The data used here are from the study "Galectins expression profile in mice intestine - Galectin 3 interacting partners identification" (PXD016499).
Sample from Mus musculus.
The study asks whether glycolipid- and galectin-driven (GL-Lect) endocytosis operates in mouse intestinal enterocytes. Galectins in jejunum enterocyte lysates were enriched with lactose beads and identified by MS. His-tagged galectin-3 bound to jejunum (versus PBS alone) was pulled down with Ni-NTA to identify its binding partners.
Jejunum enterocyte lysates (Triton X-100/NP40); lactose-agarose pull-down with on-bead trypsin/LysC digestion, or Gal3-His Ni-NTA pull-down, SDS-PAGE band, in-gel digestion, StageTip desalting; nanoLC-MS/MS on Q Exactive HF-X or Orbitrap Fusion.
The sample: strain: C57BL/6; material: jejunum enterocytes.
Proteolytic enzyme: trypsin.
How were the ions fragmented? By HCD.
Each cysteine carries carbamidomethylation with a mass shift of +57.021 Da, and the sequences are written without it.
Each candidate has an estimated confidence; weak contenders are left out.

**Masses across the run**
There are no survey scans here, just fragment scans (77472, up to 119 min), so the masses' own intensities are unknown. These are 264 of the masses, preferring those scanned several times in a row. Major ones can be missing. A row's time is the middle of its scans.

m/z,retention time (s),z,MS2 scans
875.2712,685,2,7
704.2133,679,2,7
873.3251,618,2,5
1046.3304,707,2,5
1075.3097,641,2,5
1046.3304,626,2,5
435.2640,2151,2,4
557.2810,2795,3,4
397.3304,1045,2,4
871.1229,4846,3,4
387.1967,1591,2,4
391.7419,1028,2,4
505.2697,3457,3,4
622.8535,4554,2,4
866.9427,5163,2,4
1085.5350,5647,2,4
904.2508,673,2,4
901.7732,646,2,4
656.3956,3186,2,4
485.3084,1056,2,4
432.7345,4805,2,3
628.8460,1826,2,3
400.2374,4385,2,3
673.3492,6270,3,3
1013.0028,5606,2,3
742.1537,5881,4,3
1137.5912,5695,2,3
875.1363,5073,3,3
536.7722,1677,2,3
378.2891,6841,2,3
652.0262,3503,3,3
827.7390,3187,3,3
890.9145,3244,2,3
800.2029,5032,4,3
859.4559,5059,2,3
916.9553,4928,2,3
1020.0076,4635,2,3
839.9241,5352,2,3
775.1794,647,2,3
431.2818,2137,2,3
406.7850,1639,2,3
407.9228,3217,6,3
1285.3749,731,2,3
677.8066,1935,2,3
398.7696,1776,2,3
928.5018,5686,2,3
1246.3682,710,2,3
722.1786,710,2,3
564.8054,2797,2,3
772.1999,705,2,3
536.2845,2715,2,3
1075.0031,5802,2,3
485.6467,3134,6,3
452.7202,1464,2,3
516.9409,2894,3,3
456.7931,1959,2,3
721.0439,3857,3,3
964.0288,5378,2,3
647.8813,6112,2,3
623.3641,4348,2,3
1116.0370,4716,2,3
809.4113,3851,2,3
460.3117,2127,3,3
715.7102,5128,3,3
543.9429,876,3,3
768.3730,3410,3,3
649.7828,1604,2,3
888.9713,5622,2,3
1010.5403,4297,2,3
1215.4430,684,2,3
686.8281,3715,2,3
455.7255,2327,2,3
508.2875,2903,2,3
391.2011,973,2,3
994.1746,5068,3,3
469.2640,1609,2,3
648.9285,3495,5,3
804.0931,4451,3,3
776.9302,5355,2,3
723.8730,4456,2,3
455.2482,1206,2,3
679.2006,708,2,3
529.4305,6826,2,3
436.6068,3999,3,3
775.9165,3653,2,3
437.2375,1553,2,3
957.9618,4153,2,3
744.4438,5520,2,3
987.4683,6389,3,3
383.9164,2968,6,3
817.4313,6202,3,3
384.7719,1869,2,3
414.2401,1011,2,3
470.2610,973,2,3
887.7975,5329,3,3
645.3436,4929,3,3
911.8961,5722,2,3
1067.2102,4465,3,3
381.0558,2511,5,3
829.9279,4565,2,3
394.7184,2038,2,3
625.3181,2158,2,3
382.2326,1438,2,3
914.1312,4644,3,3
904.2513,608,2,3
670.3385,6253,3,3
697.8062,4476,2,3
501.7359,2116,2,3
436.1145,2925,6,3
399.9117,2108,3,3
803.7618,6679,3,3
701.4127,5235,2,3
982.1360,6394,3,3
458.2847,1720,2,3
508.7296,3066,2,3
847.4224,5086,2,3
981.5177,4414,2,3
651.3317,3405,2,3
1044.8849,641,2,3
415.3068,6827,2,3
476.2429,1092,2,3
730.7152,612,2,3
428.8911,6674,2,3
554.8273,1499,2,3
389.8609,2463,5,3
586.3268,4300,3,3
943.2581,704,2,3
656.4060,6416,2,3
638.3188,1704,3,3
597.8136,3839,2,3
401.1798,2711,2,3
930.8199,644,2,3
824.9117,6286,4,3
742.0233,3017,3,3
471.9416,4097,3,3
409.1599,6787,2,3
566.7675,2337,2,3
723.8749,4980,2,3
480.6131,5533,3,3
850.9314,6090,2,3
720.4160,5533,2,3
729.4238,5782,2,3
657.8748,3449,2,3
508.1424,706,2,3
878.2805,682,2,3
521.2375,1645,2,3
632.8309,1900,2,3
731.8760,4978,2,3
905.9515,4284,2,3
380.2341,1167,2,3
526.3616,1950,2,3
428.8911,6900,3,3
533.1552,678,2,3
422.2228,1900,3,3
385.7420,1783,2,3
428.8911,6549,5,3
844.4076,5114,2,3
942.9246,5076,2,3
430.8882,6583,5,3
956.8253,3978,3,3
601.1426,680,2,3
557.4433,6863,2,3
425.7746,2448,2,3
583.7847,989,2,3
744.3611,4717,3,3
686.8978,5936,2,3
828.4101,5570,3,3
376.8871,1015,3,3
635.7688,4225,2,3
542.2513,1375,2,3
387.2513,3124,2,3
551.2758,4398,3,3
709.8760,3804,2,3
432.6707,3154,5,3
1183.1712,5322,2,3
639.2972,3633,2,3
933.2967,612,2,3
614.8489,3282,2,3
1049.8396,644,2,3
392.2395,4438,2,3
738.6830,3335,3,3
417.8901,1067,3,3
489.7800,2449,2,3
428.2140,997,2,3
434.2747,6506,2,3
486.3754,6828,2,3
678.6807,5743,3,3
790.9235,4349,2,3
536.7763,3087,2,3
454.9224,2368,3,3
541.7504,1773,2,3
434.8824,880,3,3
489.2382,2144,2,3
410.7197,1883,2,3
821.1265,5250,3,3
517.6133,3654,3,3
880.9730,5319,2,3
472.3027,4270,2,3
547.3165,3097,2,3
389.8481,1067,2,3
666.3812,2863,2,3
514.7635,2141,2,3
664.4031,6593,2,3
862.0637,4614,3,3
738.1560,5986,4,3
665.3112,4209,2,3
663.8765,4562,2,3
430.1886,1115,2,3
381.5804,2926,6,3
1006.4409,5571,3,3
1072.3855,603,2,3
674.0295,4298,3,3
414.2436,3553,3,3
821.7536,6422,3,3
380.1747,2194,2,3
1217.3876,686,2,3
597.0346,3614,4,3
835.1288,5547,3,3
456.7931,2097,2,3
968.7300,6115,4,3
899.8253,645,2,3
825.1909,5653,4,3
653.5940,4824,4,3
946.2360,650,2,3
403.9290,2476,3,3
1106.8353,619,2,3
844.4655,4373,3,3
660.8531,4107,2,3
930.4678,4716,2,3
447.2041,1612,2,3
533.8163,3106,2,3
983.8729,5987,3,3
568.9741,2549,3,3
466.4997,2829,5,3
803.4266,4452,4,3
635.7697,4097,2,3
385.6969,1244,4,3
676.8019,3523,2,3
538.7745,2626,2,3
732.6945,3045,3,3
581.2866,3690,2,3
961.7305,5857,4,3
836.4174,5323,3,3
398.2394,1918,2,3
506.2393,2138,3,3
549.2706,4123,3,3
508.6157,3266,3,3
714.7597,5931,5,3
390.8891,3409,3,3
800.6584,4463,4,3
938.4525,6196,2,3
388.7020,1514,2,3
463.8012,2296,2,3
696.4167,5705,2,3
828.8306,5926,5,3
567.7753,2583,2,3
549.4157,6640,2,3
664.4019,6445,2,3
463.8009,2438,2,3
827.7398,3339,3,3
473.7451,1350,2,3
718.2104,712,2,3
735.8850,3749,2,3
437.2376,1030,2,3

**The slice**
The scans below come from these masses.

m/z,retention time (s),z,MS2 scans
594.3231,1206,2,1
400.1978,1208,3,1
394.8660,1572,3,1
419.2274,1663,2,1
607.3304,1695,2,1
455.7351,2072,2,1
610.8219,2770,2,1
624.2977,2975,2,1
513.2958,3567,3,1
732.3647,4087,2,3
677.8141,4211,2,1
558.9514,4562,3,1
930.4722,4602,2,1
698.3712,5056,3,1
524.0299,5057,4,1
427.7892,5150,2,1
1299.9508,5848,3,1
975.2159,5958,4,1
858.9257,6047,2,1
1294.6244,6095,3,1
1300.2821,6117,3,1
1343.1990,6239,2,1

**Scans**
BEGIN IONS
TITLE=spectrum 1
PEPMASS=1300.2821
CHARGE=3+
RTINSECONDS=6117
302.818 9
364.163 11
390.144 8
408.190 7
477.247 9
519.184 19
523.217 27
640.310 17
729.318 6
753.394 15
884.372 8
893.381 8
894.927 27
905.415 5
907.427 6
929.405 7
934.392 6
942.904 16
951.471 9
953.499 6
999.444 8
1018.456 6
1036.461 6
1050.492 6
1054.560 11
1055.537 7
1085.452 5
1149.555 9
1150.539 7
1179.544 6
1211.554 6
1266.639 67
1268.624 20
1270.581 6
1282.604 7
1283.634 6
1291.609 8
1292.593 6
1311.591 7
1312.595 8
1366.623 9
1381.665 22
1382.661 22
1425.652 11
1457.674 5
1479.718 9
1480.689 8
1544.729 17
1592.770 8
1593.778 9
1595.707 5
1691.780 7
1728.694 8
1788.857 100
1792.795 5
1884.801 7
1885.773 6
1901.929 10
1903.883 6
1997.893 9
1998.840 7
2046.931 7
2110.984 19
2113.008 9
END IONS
Candidates, best first: {"NM[+15.9949]QEPIALHEMDTSN[+0.9840]GVLLPFYDPDTSIIYLCGK": "90%"}
Identified fragments:
| m/z | ion |
|---|---|
| 1788.857 | y15 |
| 1266.639 | y11 |
| 894.927 | y15²⁺ |
| 523.217 | int PFYD |
| 1381.665 | y12 |
| 1382.661 | y12 iso1 |
| 519.184 | b4 |
| 2110.984 | b19 |
| 1544.729 | y13 |
| 640.310 | y5 |
| 942.904 | b17²⁺ |
| 753.394 | y6 |
| 364.163 | y3 |
| 1054.560 | y9 |
| 1901.929 | y16 |
| 1997.893 | b18 |
| 951.471 | y16²⁺ |
| 477.247 | y4 |
| 999.444 | b18²⁺ |
| 1728.694 | b15 |
| 893.381 | b16²⁺ |
| 390.144 | b3 |
| 884.372 | b16-H2O²⁺ |
| 1884.801 | b17 |
| 1691.780 | y14 |
| 408.190 | int PFY |
| 1050.492 | b9 |
| 729.318 | b6 |
| 953.499 | y8 |
| 1292.593 | b11-H2O |
| 934.392 | b17-NH3²⁺ |
| 1179.544 | b10 |

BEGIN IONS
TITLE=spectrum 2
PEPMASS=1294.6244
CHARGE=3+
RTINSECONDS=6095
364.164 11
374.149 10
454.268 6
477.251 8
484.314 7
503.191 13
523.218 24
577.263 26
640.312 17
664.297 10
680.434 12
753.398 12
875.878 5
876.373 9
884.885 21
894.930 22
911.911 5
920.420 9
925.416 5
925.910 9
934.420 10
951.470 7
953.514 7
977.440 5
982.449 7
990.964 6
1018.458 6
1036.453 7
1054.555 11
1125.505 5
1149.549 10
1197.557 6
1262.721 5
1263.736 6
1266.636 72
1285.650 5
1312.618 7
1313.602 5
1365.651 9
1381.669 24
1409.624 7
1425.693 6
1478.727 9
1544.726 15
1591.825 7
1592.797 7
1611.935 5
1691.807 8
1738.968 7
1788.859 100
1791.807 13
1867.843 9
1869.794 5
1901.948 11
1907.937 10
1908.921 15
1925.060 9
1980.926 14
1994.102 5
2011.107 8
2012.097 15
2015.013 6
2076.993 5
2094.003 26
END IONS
Compared with scan 1, this peptide measures about 16.97 Da lighter. Recurring here: scan 1's y11, y12, y13, y14, y15, y15²⁺, y16 and y16²⁺. Shifted by that mass, divided by the ion's charge: that scan's b16²⁺ to 884.885, b17 to 1867.843, b17²⁺ to 934.420, b18 to 1980.926, b18²⁺ to 990.964.
Candidates, best first: {"NMQEPIALHEMDTSNGVLLPFYDPDTSIIYLCGK": "99%"}
Identified fragments:
| m/z | ion |
|---|---|
| 1788.859 | y15 |
| 1266.636 | y11 |
| 2094.003 | b19 |
| 523.218 | int PFYD |
| 1381.669 | y12 |
| 894.930 | y15²⁺ |
| 884.885 | b16²⁺ |
| 640.312 | y5 |
| 1544.726 | y13 |
| 1980.926 | b18 |
| 503.191 | b4 |
| 753.398 | y6 |
| 364.164 | y3 |
| 1901.948 | y16 |
| 1054.555 | y9 |
| 934.420 | b17²⁺ |
| 374.149 | b3 |
| 1867.843 | b17 |
| 925.910 | b17-NH3²⁺ |
| 876.373 | b16-NH3²⁺ |
| 477.251 | y4 |
| 1691.807 | y14 |
| 982.449 | b18-NH3²⁺ |
| 953.514 | y8 |
| 1409.624 | b12 |
| 951.470 | y16²⁺ |
| 2015.013 | y17 |
| 990.964 | b18²⁺ |
| 925.416 | b17-H2O²⁺ |
| 2076.993 | b19-NH3 |
| 875.878 | b16-H2O²⁺ |
| 1285.650 | y23-H2O²⁺ |

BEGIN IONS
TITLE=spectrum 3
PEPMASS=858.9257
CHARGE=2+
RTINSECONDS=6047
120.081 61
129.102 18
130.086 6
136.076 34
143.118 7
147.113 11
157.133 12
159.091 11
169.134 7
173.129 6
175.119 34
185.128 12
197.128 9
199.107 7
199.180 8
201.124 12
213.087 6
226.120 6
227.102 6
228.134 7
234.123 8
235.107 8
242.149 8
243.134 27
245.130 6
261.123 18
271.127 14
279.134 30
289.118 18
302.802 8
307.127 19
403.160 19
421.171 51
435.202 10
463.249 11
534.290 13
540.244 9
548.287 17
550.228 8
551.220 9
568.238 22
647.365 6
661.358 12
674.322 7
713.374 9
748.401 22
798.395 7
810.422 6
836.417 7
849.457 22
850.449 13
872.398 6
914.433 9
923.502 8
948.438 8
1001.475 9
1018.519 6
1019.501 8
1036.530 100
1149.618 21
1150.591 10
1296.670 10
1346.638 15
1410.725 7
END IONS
Candidates, best first: {"[+42.0106]-TYNFLPEYLASTQK": "70%", "something unlisted": "30%"}
Identified fragments:
| m/z | ion |
|---|---|
| 1036.530 | y9 |
| 120.081 | imm. F |
| 421.171 | b3 |
| 136.076 | imm. Y |
| 279.134 | a2 |
| 568.238 | b4 |
| 1149.618 | y10 |
| 307.127 | b2 |
| 403.160 | b3-H2O |
| 129.102 | y1-H2O |
| 289.118 | b2-H2O |
| 534.290 | y5 |
| 157.133 | int LA-CO |
| 185.128 | int LA |
| 463.249 | y4 |
| 147.113 | y1 |
| 1296.670 | y11 |
| 540.244 | a4 |
| 551.220 | b4-NH3 |
| 1019.501 | y9-NH3 |
| 550.228 | b4-H2O |
| 1410.725 | y12 |
| 199.107 | int PE-CO |
| 130.086 | y1-NH3 |
| 1018.519 | y9-H2O |
| 227.102 | int PE |
| 810.422 | y7 |
| 647.365 | y6 |

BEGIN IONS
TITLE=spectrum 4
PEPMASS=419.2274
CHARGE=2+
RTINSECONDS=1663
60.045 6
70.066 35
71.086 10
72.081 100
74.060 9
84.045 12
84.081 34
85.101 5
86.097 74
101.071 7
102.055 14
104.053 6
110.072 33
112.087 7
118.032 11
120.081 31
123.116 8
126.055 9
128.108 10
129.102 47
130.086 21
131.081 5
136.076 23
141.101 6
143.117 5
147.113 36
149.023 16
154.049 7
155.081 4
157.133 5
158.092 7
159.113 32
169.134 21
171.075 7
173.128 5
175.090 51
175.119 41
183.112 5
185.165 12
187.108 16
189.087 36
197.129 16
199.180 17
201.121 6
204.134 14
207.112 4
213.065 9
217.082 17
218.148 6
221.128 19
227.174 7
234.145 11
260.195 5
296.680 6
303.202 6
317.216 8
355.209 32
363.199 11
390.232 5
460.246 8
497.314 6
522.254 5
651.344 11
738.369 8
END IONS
Candidates, best first: {"VSGGFSGVK": "99%"}
Identified fragments:
| m/z | ion |
|---|---|
| 72.081 | imm. V |
| 129.102 | y1-H2O |
| 147.113 | y1 |
| 84.081 | imm. K-NH3 |
| 159.113 | a2 |
| 120.081 | imm. F |
| 130.086 | y1-NH3 |
| 187.108 | b2 |
| 651.344 | y7 |
| 738.369 | y8 |
| 60.045 | imm. S |
| 303.202 | y3 |
| 390.232 | y4 |

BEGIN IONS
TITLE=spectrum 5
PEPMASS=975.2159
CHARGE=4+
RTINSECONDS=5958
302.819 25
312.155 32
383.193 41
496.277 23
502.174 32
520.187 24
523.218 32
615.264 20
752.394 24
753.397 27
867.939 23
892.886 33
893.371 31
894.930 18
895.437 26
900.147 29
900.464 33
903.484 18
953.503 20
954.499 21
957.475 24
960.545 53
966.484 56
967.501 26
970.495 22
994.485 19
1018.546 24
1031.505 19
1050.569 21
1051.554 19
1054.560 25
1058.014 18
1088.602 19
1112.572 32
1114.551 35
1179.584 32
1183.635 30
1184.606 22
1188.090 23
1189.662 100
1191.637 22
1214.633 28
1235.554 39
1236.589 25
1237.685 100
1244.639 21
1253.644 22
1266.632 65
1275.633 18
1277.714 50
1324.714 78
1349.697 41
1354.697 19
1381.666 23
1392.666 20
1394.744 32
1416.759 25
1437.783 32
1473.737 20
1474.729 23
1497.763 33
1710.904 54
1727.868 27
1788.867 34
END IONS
Candidates, best first: {"NMQEPIALHEM[+15.9949]DTSNGVLLPFYDPDTSIIYLCGK": "35%", "NM[+15.9949]QEPIALHEMDTSNGVLLPFYDPDTSIIYLCGK": "25%", "something unlisted": "40%"}
Identified fragments (first sequence):
| m/z | ion |
|---|---|
| 1266.632 | y11 |
| 1788.867 | y15 |
| 892.886 | b16²⁺ |
| 753.397 | y6 |
| 895.437 | y15²⁺ iso1 |
| 1054.560 | y9 |
| 1381.666 | y12 |
| 954.499 | y8 iso1 |
| 953.503 | y8 |
| 894.930 | y15²⁺ |

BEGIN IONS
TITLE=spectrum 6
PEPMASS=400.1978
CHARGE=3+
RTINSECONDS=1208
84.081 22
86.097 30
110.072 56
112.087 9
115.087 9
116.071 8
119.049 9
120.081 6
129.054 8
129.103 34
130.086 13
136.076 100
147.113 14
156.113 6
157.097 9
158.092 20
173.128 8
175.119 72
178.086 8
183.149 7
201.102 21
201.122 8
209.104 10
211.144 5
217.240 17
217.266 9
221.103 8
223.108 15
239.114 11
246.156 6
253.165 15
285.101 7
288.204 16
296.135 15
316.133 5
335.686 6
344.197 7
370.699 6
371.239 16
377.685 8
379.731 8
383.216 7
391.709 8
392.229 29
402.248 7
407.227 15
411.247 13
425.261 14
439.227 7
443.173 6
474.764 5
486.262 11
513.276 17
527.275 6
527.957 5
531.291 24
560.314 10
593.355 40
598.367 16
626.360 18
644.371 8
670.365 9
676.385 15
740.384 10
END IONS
Candidates, best first: {"YSAHM[+15.9949]PAHLR": "99%"}
Identified fragments:
| m/z | ion |
|---|---|
| 136.076 | imm. Y |
| 175.119 | y1 |
| 110.072 | imm. H |
| 593.355 | y5 |
| 86.097 | imm. L/I |
| 158.092 | y1-NH3 |
| 288.204 | y2 |
| 676.385 | y6-CH4SO |
| 296.135 | int SAH |
| 223.108 | a2 |
| 407.227 | y7-CH4SO²⁺ |
| 425.261 | y3 |
| 740.384 | y6 |
| 209.104 | int AH |
| 112.087 | imm. R-NH3 |
| 439.227 | y7²⁺ |
| 285.101 | int HM[+15.9949] |
| 370.699 | y6²⁺ |
| 443.173 | int SAHM[+15.9949] |
| 316.133 | int M[+15.9949]PA |

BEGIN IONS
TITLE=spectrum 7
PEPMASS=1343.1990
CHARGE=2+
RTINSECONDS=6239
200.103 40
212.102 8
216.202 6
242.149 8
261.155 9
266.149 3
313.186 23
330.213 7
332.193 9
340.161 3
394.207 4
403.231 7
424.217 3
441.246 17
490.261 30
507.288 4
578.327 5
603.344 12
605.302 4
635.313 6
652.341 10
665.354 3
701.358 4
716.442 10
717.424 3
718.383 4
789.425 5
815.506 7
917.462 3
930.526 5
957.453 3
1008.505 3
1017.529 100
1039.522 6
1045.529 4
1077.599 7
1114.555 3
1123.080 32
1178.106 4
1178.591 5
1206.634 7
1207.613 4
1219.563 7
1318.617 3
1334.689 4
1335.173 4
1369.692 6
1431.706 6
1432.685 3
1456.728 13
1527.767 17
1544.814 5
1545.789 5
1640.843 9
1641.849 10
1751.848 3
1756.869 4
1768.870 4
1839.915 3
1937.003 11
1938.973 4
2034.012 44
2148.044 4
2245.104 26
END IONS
Candidates, best first: {"AQLQPNPPAQLASYEFDVLISAAGGK": "99%"}
Identified fragments:
| m/z | ion |
|---|---|
| 1017.529 | y20²⁺ |
| 200.103 | b2 |
| 1123.080 | y22²⁺ |
| 490.261 | y6 |
| 313.186 | b3 |
| 1527.767 | y15 |
| 441.246 | b4 |
| 1456.728 | y14 |
| 603.344 | y7 |
| 1937.003 | y19 |
| 1641.849 | y16 iso1 |
| 652.341 | b6 |
| 261.155 | y3 |
| 332.193 | y4 |
| 1640.843 | y16 |
| 242.149 | int QL |
| 212.102 | int PN |
| 1206.634 | y12 |
| 815.506 | y9 |
| 1077.599 | y11 |
| 403.231 | y5 |
| 1369.692 | y13 |
| 635.313 | b6-NH3 |
| 578.327 | int PPAQLA |
| 1178.591 | y23-NH3²⁺ |
| 930.526 | y10 |
| 1178.106 | y23-H2O²⁺ |
| 1334.689 | prec-NH3²⁺ |
| 1045.529 | b10 |
| 507.288 | int PPAQL |
| 394.207 | int PPAQ |
| 605.302 | int PNPPAQ |
| 424.217 | b4-NH3 |
| 340.161 | int QPN |
| 1114.555 | y22-NH3²⁺ |
| 266.149 | int PPA |

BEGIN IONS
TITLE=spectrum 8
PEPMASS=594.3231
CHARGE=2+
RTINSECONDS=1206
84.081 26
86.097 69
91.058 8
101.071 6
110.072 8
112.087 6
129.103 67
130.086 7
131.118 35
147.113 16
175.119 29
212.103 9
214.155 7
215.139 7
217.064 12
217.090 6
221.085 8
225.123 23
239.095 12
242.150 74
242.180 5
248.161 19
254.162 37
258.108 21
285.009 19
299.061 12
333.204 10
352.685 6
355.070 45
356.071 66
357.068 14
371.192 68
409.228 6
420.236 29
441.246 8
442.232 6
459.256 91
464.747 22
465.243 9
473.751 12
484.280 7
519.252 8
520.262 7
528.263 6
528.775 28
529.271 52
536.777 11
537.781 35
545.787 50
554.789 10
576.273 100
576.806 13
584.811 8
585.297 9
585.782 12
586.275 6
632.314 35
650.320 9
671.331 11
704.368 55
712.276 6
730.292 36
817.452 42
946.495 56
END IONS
Candidates, best first: {"IQELKGSQER": "99%"}
Identified fragments:
| m/z | ion |
|---|---|
| 576.273 | y5 |
| 242.150 | b2 |
| 86.097 | imm. L/I |
| 371.192 | b3 |
| 946.495 | y8 |
| 704.368 | y6 |
| 529.271 | y9-NH3²⁺ |
| 817.452 | y7 |
| 537.781 | y9²⁺ |
| 175.119 | y1 |
| 528.775 | y9-H2O²⁺ |
| 84.081 | imm. K-NH3 |
| 225.123 | b2-NH3 |
| 464.747 | y8-H2O²⁺ |
| 258.108 | int QE |
| 473.751 | y8²⁺ |
| 465.243 | y8-NH3²⁺ |
| 519.252 | y4 |
| 214.155 | a2 |
| 484.280 | b4 |
| 101.071 | imm. Q |
| 409.228 | y7²⁺ |
| 352.685 | y6²⁺ |
| 112.087 | imm. R-NH3 |

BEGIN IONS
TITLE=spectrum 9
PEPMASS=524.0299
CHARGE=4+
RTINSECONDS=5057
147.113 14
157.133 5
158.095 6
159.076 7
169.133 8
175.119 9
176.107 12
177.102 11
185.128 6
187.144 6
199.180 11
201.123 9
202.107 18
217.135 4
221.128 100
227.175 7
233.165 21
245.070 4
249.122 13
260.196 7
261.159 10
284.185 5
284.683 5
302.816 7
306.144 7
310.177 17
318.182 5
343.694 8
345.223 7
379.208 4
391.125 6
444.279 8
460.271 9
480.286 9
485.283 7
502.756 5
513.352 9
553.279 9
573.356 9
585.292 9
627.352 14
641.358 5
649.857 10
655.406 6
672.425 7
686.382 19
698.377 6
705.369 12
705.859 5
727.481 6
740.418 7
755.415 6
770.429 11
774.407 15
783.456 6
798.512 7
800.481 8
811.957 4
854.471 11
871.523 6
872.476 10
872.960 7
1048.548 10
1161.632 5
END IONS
Candidates, best first: {"TFTGFLQHLGHNLFGLYK": "99%"}
Identified fragments:
| m/z | ion |
|---|---|
| 221.128 | a2 |
| 310.177 | y2 |
| 147.113 | y1 |
| 627.352 | y5 |
| 249.122 | b2 |
| 705.369 | y12-NH3²⁺ |
| 770.429 | y13²⁺ |
| 854.471 | y7 |
| 649.857 | y11²⁺ |
| 872.476 | y15²⁺ |
| 1048.548 | y9 |
| 480.286 | y4 |
| 306.144 | int FTG |
| 698.377 | prec³⁺ |
| 318.182 | int GFL |
| 1161.632 | y10 |
| 379.208 | int LQH |

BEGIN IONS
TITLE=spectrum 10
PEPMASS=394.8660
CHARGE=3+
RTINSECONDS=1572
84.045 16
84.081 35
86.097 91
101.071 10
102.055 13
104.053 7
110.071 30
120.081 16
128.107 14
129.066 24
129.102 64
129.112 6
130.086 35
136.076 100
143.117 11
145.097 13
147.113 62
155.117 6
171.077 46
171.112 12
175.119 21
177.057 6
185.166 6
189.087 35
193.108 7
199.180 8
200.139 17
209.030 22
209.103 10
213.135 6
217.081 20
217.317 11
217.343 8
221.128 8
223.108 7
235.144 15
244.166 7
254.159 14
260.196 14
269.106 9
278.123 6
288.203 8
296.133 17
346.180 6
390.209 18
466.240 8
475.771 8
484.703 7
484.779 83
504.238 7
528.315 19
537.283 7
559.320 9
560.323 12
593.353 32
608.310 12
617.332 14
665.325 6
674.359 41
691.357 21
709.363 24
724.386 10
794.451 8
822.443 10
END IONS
Compared with scan 6, the neutral mass is about 16.00 Da lighter. Shared peaks include scan 6's y1, y2 and y5.
Candidates, best first: {"YSAHMPAHLR": "99%"}
Identified fragments:
| m/z | ion |
|---|---|
| 136.076 | imm. Y |
| 86.097 | imm. L/I |
| 593.353 | y5 |
| 110.071 | imm. H |
| 175.119 | y1 |
| 296.133 | int SAH |
| 288.203 | y2 |
| 104.053 | imm. M |
| 223.108 | a2 |
| 278.123 | int SAH-H2O |
| 129.112 | imm. R |
| 213.135 | y3²⁺ |

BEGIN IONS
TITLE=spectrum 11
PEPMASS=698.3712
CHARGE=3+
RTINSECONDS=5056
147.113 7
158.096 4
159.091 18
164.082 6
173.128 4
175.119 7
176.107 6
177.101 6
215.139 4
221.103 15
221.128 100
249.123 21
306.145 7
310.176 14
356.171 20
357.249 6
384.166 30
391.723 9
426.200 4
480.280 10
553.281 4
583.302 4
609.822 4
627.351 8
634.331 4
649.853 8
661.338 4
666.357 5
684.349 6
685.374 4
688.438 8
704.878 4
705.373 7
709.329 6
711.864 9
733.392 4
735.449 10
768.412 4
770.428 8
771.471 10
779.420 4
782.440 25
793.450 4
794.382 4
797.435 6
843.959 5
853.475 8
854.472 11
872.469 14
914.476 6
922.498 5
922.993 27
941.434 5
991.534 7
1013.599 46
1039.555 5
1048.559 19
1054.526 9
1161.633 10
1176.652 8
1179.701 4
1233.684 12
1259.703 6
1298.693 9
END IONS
The same neutral mass as scan 9, at another charge and at about the same time. The peaks in common include scan 9's y4, y5, y7, y9, y10, y11²⁺, y13²⁺ and y15²⁺.
Candidates, best first: {"TFTGFLQHLGHNLFGLYK": "99%"}
Identified fragments:
| m/z | ion |
|---|---|
| 221.128 | a2 |
| 922.993 | y16²⁺ |
| 249.123 | b2 |
| 1048.559 | y9 |
| 872.469 | y15²⁺ |
| 310.176 | y2 |
| 854.472 | y7 |
| 480.280 | y4 |
| 1161.633 | y10 |
| 1298.693 | y11 |
| 770.428 | y13²⁺ |
| 649.853 | y11²⁺ |
| 627.351 | y5 |
| 147.113 | y1 |
| 306.145 | int FTG |
| 705.373 | y12-NH3²⁺ |
| 991.534 | y8 |
| 914.476 | y16-NH3²⁺ |
| 843.959 | y14²⁺ |

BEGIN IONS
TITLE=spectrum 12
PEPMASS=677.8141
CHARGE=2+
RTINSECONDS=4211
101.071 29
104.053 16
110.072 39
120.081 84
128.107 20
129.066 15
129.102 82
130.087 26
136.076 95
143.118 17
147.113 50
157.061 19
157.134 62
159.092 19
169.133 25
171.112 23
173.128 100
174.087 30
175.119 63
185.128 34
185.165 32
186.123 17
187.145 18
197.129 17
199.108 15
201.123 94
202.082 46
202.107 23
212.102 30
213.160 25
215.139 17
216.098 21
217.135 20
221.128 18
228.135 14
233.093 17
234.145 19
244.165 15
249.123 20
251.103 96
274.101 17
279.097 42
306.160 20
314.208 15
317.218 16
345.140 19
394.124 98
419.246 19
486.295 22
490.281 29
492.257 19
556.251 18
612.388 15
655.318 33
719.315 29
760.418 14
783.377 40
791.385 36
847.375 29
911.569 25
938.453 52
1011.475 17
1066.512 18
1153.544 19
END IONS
Candidates, best first: {"NSSQFDWALMR": "99%"}
Identified fragments:
| m/z | ion |
|---|---|
| 120.081 | imm. F |
| 175.119 | y1 |
| 938.453 | y7 |
| 202.082 | b2 |
| 791.385 | y6 |
| 174.087 | a2 |
| 490.281 | y4 |
| 101.071 | imm. Q |
| 306.160 | y2 |
| 1153.544 | y9 |
| 159.092 | imm. W |
| 419.246 | y3 |
| 1066.512 | y8 |
| 104.053 | imm. M |

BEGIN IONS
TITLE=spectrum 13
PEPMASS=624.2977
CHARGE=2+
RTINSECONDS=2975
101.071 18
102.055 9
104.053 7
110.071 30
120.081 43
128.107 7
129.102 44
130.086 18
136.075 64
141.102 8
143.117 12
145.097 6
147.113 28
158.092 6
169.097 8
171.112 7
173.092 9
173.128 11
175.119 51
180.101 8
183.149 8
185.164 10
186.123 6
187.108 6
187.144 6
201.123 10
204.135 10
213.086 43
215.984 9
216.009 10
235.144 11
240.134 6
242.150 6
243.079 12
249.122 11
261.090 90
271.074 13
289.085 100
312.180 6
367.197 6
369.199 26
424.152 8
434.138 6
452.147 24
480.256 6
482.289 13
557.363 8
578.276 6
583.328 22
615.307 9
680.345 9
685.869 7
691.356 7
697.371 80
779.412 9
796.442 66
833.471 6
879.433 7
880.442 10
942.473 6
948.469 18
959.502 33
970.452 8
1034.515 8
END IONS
Candidates, best first: {"[+26.0157]-DM[+15.9949]YVNTIGHR": "85%", "something unlisted": "15%"}
Identified fragments:
| m/z | ion |
|---|---|
| 289.085 | b2 |
| 261.090 | a2 |
| 697.371 | y6 |
| 796.442 | y7 |
| 136.075 | imm. Y |
| 175.119 | y1 |
| 959.502 | y8 |
| 110.071 | imm. H |
| 369.199 | y3 |
| 452.147 | b3 |
| 583.328 | y5 |
| 271.074 | b2-H2O |
| 143.117 | int IG-CO |
| 680.345 | y6-NH3 |
| 779.412 | y7-NH3 |
| 424.152 | a3 |
| 171.112 | int IG |
| 104.053 | imm. M |
| 434.138 | b3-H2O |
| 312.180 | y2 |
| 480.256 | y8²⁺ |
| 942.473 | y8-NH3 |
| 158.092 | y1-NH3 |

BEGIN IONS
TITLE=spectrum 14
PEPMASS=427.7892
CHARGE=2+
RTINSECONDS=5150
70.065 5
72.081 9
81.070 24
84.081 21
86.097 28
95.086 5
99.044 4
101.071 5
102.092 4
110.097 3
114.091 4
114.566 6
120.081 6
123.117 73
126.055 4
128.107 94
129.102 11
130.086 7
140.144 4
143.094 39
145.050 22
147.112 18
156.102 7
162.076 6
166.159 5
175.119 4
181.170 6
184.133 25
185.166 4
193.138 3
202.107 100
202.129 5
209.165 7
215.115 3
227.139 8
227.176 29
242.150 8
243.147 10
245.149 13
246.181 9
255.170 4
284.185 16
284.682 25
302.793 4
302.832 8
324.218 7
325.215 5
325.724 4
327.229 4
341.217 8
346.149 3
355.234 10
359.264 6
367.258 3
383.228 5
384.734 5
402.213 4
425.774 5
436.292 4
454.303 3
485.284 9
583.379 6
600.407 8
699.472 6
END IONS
Candidates, best first: {"[+42.0106]-LVQLLVK": "75%", "something unlisted": "25%"}
Identified fragments:
| m/z | ion |
|---|---|
| 128.107 | a1 |
| 227.176 | a2 |
| 86.097 | imm. L/I |
| 84.081 | imm. K-NH3 |
| 147.112 | y1 |
| 129.102 | y1-H2O |
| 355.234 | a3 |
| 72.081 | imm. V |
| 246.181 | y2 |
| 341.217 | int VQL |
| 600.407 | y5 |
| 130.086 | y1-NH3 |
| 156.102 | b1 |
| 359.264 | y3 |
| 583.379 | y5-NH3 |
| 699.472 | y6 |
| 101.071 | imm. Q |
| 383.228 | b3 |
| 255.170 | b2 |
| 454.303 | int VQLL |

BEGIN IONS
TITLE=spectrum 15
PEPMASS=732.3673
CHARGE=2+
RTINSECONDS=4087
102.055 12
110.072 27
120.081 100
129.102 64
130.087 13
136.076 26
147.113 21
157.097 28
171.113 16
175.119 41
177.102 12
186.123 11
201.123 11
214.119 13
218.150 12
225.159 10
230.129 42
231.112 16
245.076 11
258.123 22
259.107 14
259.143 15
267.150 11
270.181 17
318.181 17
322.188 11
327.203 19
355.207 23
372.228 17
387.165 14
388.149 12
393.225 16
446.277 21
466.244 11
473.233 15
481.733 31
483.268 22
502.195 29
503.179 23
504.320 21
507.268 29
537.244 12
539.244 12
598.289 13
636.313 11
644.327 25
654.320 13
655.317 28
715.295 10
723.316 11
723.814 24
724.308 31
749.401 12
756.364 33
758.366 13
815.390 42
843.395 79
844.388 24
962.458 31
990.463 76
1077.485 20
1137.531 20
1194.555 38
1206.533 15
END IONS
Candidates, best first: {"GVLGFFSTGDQHAK": "99%"}
Identified fragments:
| m/z | ion |
|---|---|
| 120.081 | imm. F |
| 843.395 | y8 |
| 990.463 | y9 |
| 129.102 | a2 |
| 1194.555 | y11 |
| 756.364 | y7 |
| 157.097 | b2 |
| 655.317 | y6 |
| 110.072 | imm. H |
| 355.207 | y3 |
| 483.268 | y4 |
| 147.113 | y1 |
| 1137.531 | y10 |
| 327.203 | b4 |
| 318.181 | int LGF |
| 270.181 | b3 |
| 171.113 | int LG |
| 654.320 | y12²⁺ |
| 130.087 | y1-NH3 |
| 598.289 | y5 |
| 218.150 | y2 |
| 466.244 | y4-NH3 |
| 201.123 | y2-NH3 |

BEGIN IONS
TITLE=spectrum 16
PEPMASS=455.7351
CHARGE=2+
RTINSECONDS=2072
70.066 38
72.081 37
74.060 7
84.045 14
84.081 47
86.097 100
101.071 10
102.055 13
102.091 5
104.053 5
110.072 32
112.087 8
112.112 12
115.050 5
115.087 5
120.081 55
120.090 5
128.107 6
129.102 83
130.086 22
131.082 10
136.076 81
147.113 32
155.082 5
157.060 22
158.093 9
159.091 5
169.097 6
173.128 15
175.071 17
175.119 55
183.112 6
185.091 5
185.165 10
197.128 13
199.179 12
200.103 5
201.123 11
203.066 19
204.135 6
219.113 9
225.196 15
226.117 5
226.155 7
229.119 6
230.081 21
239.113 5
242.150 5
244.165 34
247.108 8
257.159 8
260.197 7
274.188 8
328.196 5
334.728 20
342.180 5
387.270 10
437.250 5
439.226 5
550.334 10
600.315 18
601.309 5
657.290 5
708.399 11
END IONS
Candidates, best first: {"SDGTYLVR": "99%"}
Identified fragments:
| m/z | ion |
|---|---|
| 86.097 | imm. L/I |
| 136.076 | imm. Y |
| 175.119 | y1 |
| 72.081 | imm. V |
| 203.066 | b2 |
| 175.071 | a2 |
| 708.399 | y6 |
| 550.334 | y4 |
| 387.270 | y3 |
| 158.093 | y1-NH3 |
| 274.188 | y2 |
| 112.087 | imm. R-NH3 |
| 257.159 | y2-NH3 |
| 74.060 | imm. T |

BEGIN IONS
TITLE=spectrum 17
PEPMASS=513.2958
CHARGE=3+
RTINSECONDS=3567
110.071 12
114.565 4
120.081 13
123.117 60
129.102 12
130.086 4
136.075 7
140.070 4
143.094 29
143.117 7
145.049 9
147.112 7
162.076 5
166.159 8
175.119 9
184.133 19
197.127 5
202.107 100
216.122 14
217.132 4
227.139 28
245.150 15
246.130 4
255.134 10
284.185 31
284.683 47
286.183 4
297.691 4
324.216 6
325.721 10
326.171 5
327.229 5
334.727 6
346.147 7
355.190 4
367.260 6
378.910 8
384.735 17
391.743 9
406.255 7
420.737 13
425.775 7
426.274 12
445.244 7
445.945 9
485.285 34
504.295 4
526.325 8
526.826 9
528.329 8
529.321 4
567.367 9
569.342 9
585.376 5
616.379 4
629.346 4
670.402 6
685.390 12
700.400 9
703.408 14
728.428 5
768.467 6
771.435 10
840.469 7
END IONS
Candidates, best first: {"ETGLLALHSAALVSR": "90%"}
Identified fragments:
| m/z | ion |
|---|---|
| 703.408 | y7 |
| 420.737 | y8²⁺ |
| 110.071 | imm. H |
| 569.342 | y11²⁺ |
| 175.119 | y1 |
| 840.469 | y8 |
| 616.379 | y6 |

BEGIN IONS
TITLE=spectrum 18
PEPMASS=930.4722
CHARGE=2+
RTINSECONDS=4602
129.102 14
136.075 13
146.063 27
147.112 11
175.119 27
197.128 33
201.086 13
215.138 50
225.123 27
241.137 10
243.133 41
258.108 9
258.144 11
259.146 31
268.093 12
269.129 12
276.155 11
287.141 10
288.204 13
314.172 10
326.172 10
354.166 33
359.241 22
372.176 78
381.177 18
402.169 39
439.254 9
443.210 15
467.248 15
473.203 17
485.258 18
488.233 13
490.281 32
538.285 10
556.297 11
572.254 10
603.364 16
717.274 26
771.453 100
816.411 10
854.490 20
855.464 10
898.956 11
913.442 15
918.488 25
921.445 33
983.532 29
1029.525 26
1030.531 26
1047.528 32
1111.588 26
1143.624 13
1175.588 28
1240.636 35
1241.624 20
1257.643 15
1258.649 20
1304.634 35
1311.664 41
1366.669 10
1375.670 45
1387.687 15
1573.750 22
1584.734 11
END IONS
Candidates, best first: {"EIEIAEQEM[+15.9949]PALMALR": "90%"}
Identified fragments:
| m/z | ion |
|---|---|
| 771.453 | y7 |
| 372.176 | b3 |
| 215.138 | a2 |
| 1375.670 | y12 |
| 243.133 | b2 |
| 1311.664 | y12-CH4SO |
| 1240.636 | y11-CH4SO |
| 1304.634 | y11 |
| 354.166 | b3-H2O |
| 490.281 | y4 |
| 1047.528 | y9 |
| 983.532 | y9-CH4SO |
| 1175.588 | y10 |
| 175.119 | y1 |
| 225.123 | b2-H2O |
| 1030.531 | y9-H2O iso1 |
| 1029.525 | y9-H2O |
| 1111.588 | y10-CH4SO |
| 918.488 | y8 |
| 359.241 | y3 |
| 854.490 | y8-CH4SO |
| 485.258 | b4 |
| 603.364 | y5 |
| 467.248 | b4-H2O |
| 443.210 | int EIAE |
| 201.086 | int AE |
| 288.204 | y2 |
| 556.297 | b5 |
| 538.285 | b5-H2O |
| 314.172 | int EIA |
| 258.108 | int EQ |

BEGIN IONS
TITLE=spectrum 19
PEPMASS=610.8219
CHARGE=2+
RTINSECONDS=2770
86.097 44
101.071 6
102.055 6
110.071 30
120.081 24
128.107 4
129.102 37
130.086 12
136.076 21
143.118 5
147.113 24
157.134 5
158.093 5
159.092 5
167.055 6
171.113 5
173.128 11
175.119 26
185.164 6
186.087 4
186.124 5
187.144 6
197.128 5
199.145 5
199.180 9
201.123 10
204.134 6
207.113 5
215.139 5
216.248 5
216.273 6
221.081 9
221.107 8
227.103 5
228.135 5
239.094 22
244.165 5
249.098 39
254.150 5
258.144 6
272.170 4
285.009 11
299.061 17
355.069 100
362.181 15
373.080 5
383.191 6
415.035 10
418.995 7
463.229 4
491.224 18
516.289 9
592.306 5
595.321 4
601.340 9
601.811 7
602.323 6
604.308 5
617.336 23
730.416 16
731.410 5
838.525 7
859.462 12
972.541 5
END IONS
Candidates, best first: {"[-17.0265]-QHLEITGGQVR": "99%"}
Identified fragments:
| m/z | ion |
|---|---|
| 86.097 | imm. L/I |
| 249.098 | b2 |
| 110.071 | imm. H |
| 175.119 | y1 |
| 617.336 | y6 |
| 491.224 | b4 |
| 730.416 | y7 |
| 362.181 | b3 |
| 859.462 | y8 |
| 516.289 | y5 |
| 601.811 | prec-H2O²⁺ |
| 101.071 | imm. Q |
| 102.055 | imm. E |
| 972.541 | y9 |
| 604.308 | b5 |
| 158.093 | y1-NH3 |
| 463.229 | a4 |

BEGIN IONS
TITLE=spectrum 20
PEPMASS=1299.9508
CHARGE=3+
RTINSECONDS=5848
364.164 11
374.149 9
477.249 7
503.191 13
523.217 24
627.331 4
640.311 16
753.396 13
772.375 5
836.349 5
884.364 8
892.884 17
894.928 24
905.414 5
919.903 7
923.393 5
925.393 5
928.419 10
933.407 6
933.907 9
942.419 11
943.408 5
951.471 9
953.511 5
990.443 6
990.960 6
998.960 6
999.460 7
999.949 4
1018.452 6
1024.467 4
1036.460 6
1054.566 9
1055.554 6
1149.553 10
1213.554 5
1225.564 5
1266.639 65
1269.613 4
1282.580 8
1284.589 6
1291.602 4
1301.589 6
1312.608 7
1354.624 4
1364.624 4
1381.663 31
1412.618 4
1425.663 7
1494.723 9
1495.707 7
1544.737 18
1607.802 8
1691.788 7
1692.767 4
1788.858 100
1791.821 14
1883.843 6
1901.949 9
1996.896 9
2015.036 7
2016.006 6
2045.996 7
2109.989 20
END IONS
Compared with scan 1, this peptide measures about 0.99 Da lighter. Shared peaks include that scan's y11, y12, y13, y14, y15, y15²⁺, y16 and y16²⁺. Moved by the same mass, divided by the ion's charge: scan 1's b16²⁺ to 892.884, b17 to 1883.843, b17²⁺ to 942.419, b18 to 1996.896, b18²⁺ to 998.960.
Candidates, best first: {"NMQEPIALHEM[+15.9949]DTSNGVLLPFYDPDTSIIYLCGK": "90%"}
Identified fragments:
| m/z | ion |
|---|---|
| 1788.858 | y15 |
| 1266.639 | y11 |
| 1381.663 | y12 |
| 523.217 | int PFYD |
| 894.928 | y15²⁺ |
| 2109.989 | b19 |
| 1544.737 | y13 |
| 892.884 | b16²⁺ |
| 640.311 | y5 |
| 753.396 | y6 |
| 503.191 | b4 |
| 942.419 | b17²⁺ |
| 364.164 | y3 |
| 1996.896 | b18 |
| 1054.566 | y9 |
| 1901.949 | y16 |
| 951.471 | y16²⁺ |
| 374.149 | b3 |
| 933.907 | b17-NH3²⁺ |
| 884.364 | b16-NH3²⁺ |
| 999.460 | b18²⁺ iso1 |
| 2045.996 | b19-CH4SO |
| 1691.788 | y14 |
| 2015.036 | y17 |
| 477.249 | y4 |
| 1883.843 | b17 |
| 990.443 | b18-NH3²⁺ |
| 933.407 | b17-H2O²⁺ |
| 998.960 | b18²⁺ |
| 953.511 | y8 |
| 627.331 | int PDTSII |
| 1364.624 | y12-NH3 |

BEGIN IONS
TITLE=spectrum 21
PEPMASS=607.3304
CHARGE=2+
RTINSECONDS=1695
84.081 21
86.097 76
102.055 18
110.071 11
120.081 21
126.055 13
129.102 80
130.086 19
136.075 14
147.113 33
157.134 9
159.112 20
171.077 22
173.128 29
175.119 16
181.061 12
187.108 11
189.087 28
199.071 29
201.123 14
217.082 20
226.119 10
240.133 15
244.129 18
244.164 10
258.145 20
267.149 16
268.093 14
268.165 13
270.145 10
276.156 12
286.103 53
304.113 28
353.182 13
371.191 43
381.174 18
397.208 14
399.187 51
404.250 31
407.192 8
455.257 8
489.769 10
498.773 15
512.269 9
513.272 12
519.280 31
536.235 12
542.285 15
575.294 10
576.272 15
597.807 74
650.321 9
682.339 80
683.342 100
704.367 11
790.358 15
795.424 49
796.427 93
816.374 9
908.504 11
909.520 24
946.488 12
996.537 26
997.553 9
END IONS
Candidates, best first: {"[+26.0157]-IQELKGSQER": "35%", "something unlisted": "65%"}
Identified fragments:
| m/z | ion |
|---|---|
| 86.097 | imm. L/I |
| 84.081 | imm. K-NH3 |
| 102.055 | imm. E |
| 175.119 | y1 |
| 576.272 | y5 |
| 397.208 | b3 |
| 268.165 | b2 |
| 946.488 | y8 |
| 704.367 | y6 |

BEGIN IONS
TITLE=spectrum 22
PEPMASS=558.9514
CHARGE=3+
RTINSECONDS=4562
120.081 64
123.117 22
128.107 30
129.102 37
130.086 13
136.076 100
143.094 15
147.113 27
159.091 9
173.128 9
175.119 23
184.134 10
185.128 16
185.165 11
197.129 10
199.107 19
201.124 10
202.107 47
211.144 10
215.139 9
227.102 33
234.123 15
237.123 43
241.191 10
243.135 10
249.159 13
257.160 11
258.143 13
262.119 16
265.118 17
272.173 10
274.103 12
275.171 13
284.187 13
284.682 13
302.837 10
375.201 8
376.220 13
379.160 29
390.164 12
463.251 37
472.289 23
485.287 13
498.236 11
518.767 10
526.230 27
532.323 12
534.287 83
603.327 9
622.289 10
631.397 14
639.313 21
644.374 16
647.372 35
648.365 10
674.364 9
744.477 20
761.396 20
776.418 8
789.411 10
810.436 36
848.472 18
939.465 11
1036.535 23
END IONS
Candidates, best first: {"TYNFLPEYLASTQK": "99%"}
Identified fragments:
| m/z | ion |
|---|---|
| 136.076 | imm. Y |
| 534.287 | y5 |
| 120.081 | imm. F |
| 237.123 | a2 |
| 463.251 | y4 |
| 129.102 | y1-H2O |
| 810.436 | y7 |
| 647.372 | y6 |
| 227.102 | int PE |
| 379.160 | b3 |
| 526.230 | b4 |
| 147.113 | y1 |
| 1036.535 | y9 |
| 639.313 | b5 |
| 199.107 | int PE-CO |
| 265.118 | b2 |
| 185.128 | int LA |
| 262.119 | int NF |
| 234.123 | int NF-CO |
| 376.220 | y3 |
| 258.143 | y2-NH3 |
| 130.086 | y1-NH3 |
| 275.171 | y2 |
| 390.164 | int PEY |
| 498.236 | a4 |
| 257.160 | y2-H2O |
| 211.144 | int LP |
| 518.767 | y9²⁺ |
| 622.289 | b5-NH3 |
| 375.201 | int NFL |

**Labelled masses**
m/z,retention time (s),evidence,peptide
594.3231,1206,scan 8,IQELKGSQER
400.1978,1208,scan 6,YSAHM[+15.9949]PAHLR
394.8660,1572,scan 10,YSAHMPAHLR
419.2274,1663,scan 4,VSGGFSGVK
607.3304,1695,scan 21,[+26.0157]-IQELKGSQER (only a guess)
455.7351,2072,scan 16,SDGTYLVR
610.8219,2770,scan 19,[-17.0265]-QHLEITGGQVR
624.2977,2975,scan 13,[+26.0157]-DM[+15.9949]YVNTIGHR
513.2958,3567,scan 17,ETGLLALHSAALVSR
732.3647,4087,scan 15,GVLGFFSTGDQHAK
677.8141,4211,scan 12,NSSQFDWALMR
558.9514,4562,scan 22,TYNFLPEYLASTQK
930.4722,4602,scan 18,EIEIAEQEM[+15.9949]PALMALR
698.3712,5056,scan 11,TFTGFLQHLGHNLFGLYK
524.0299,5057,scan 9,TFTGFLQHLGHNLFGLYK
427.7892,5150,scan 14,[+42.0106]-LVQLLVK (uncertain)
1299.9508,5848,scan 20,NMQEPIALHEM[+15.9949]DTSNGVLLPFYDPDTSIIYLCGK
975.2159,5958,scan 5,NMQEPIALHEM[+15.9949]DTSNGVLLPFYDPDTSIIYLCGK (only a guess)
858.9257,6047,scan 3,[+42.0106]-TYNFLPEYLASTQK (uncertain)
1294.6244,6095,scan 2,NMQEPIALHEMDTSNGVLLPFYDPDTSIIYLCGK
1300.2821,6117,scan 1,NM[+15.9949]QEPIALHEMDTSN[+0.9840]GVLLPFYDPDTSIIYLCGK
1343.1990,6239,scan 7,AQLQPNPPAQLASYEFDVLISAAGGK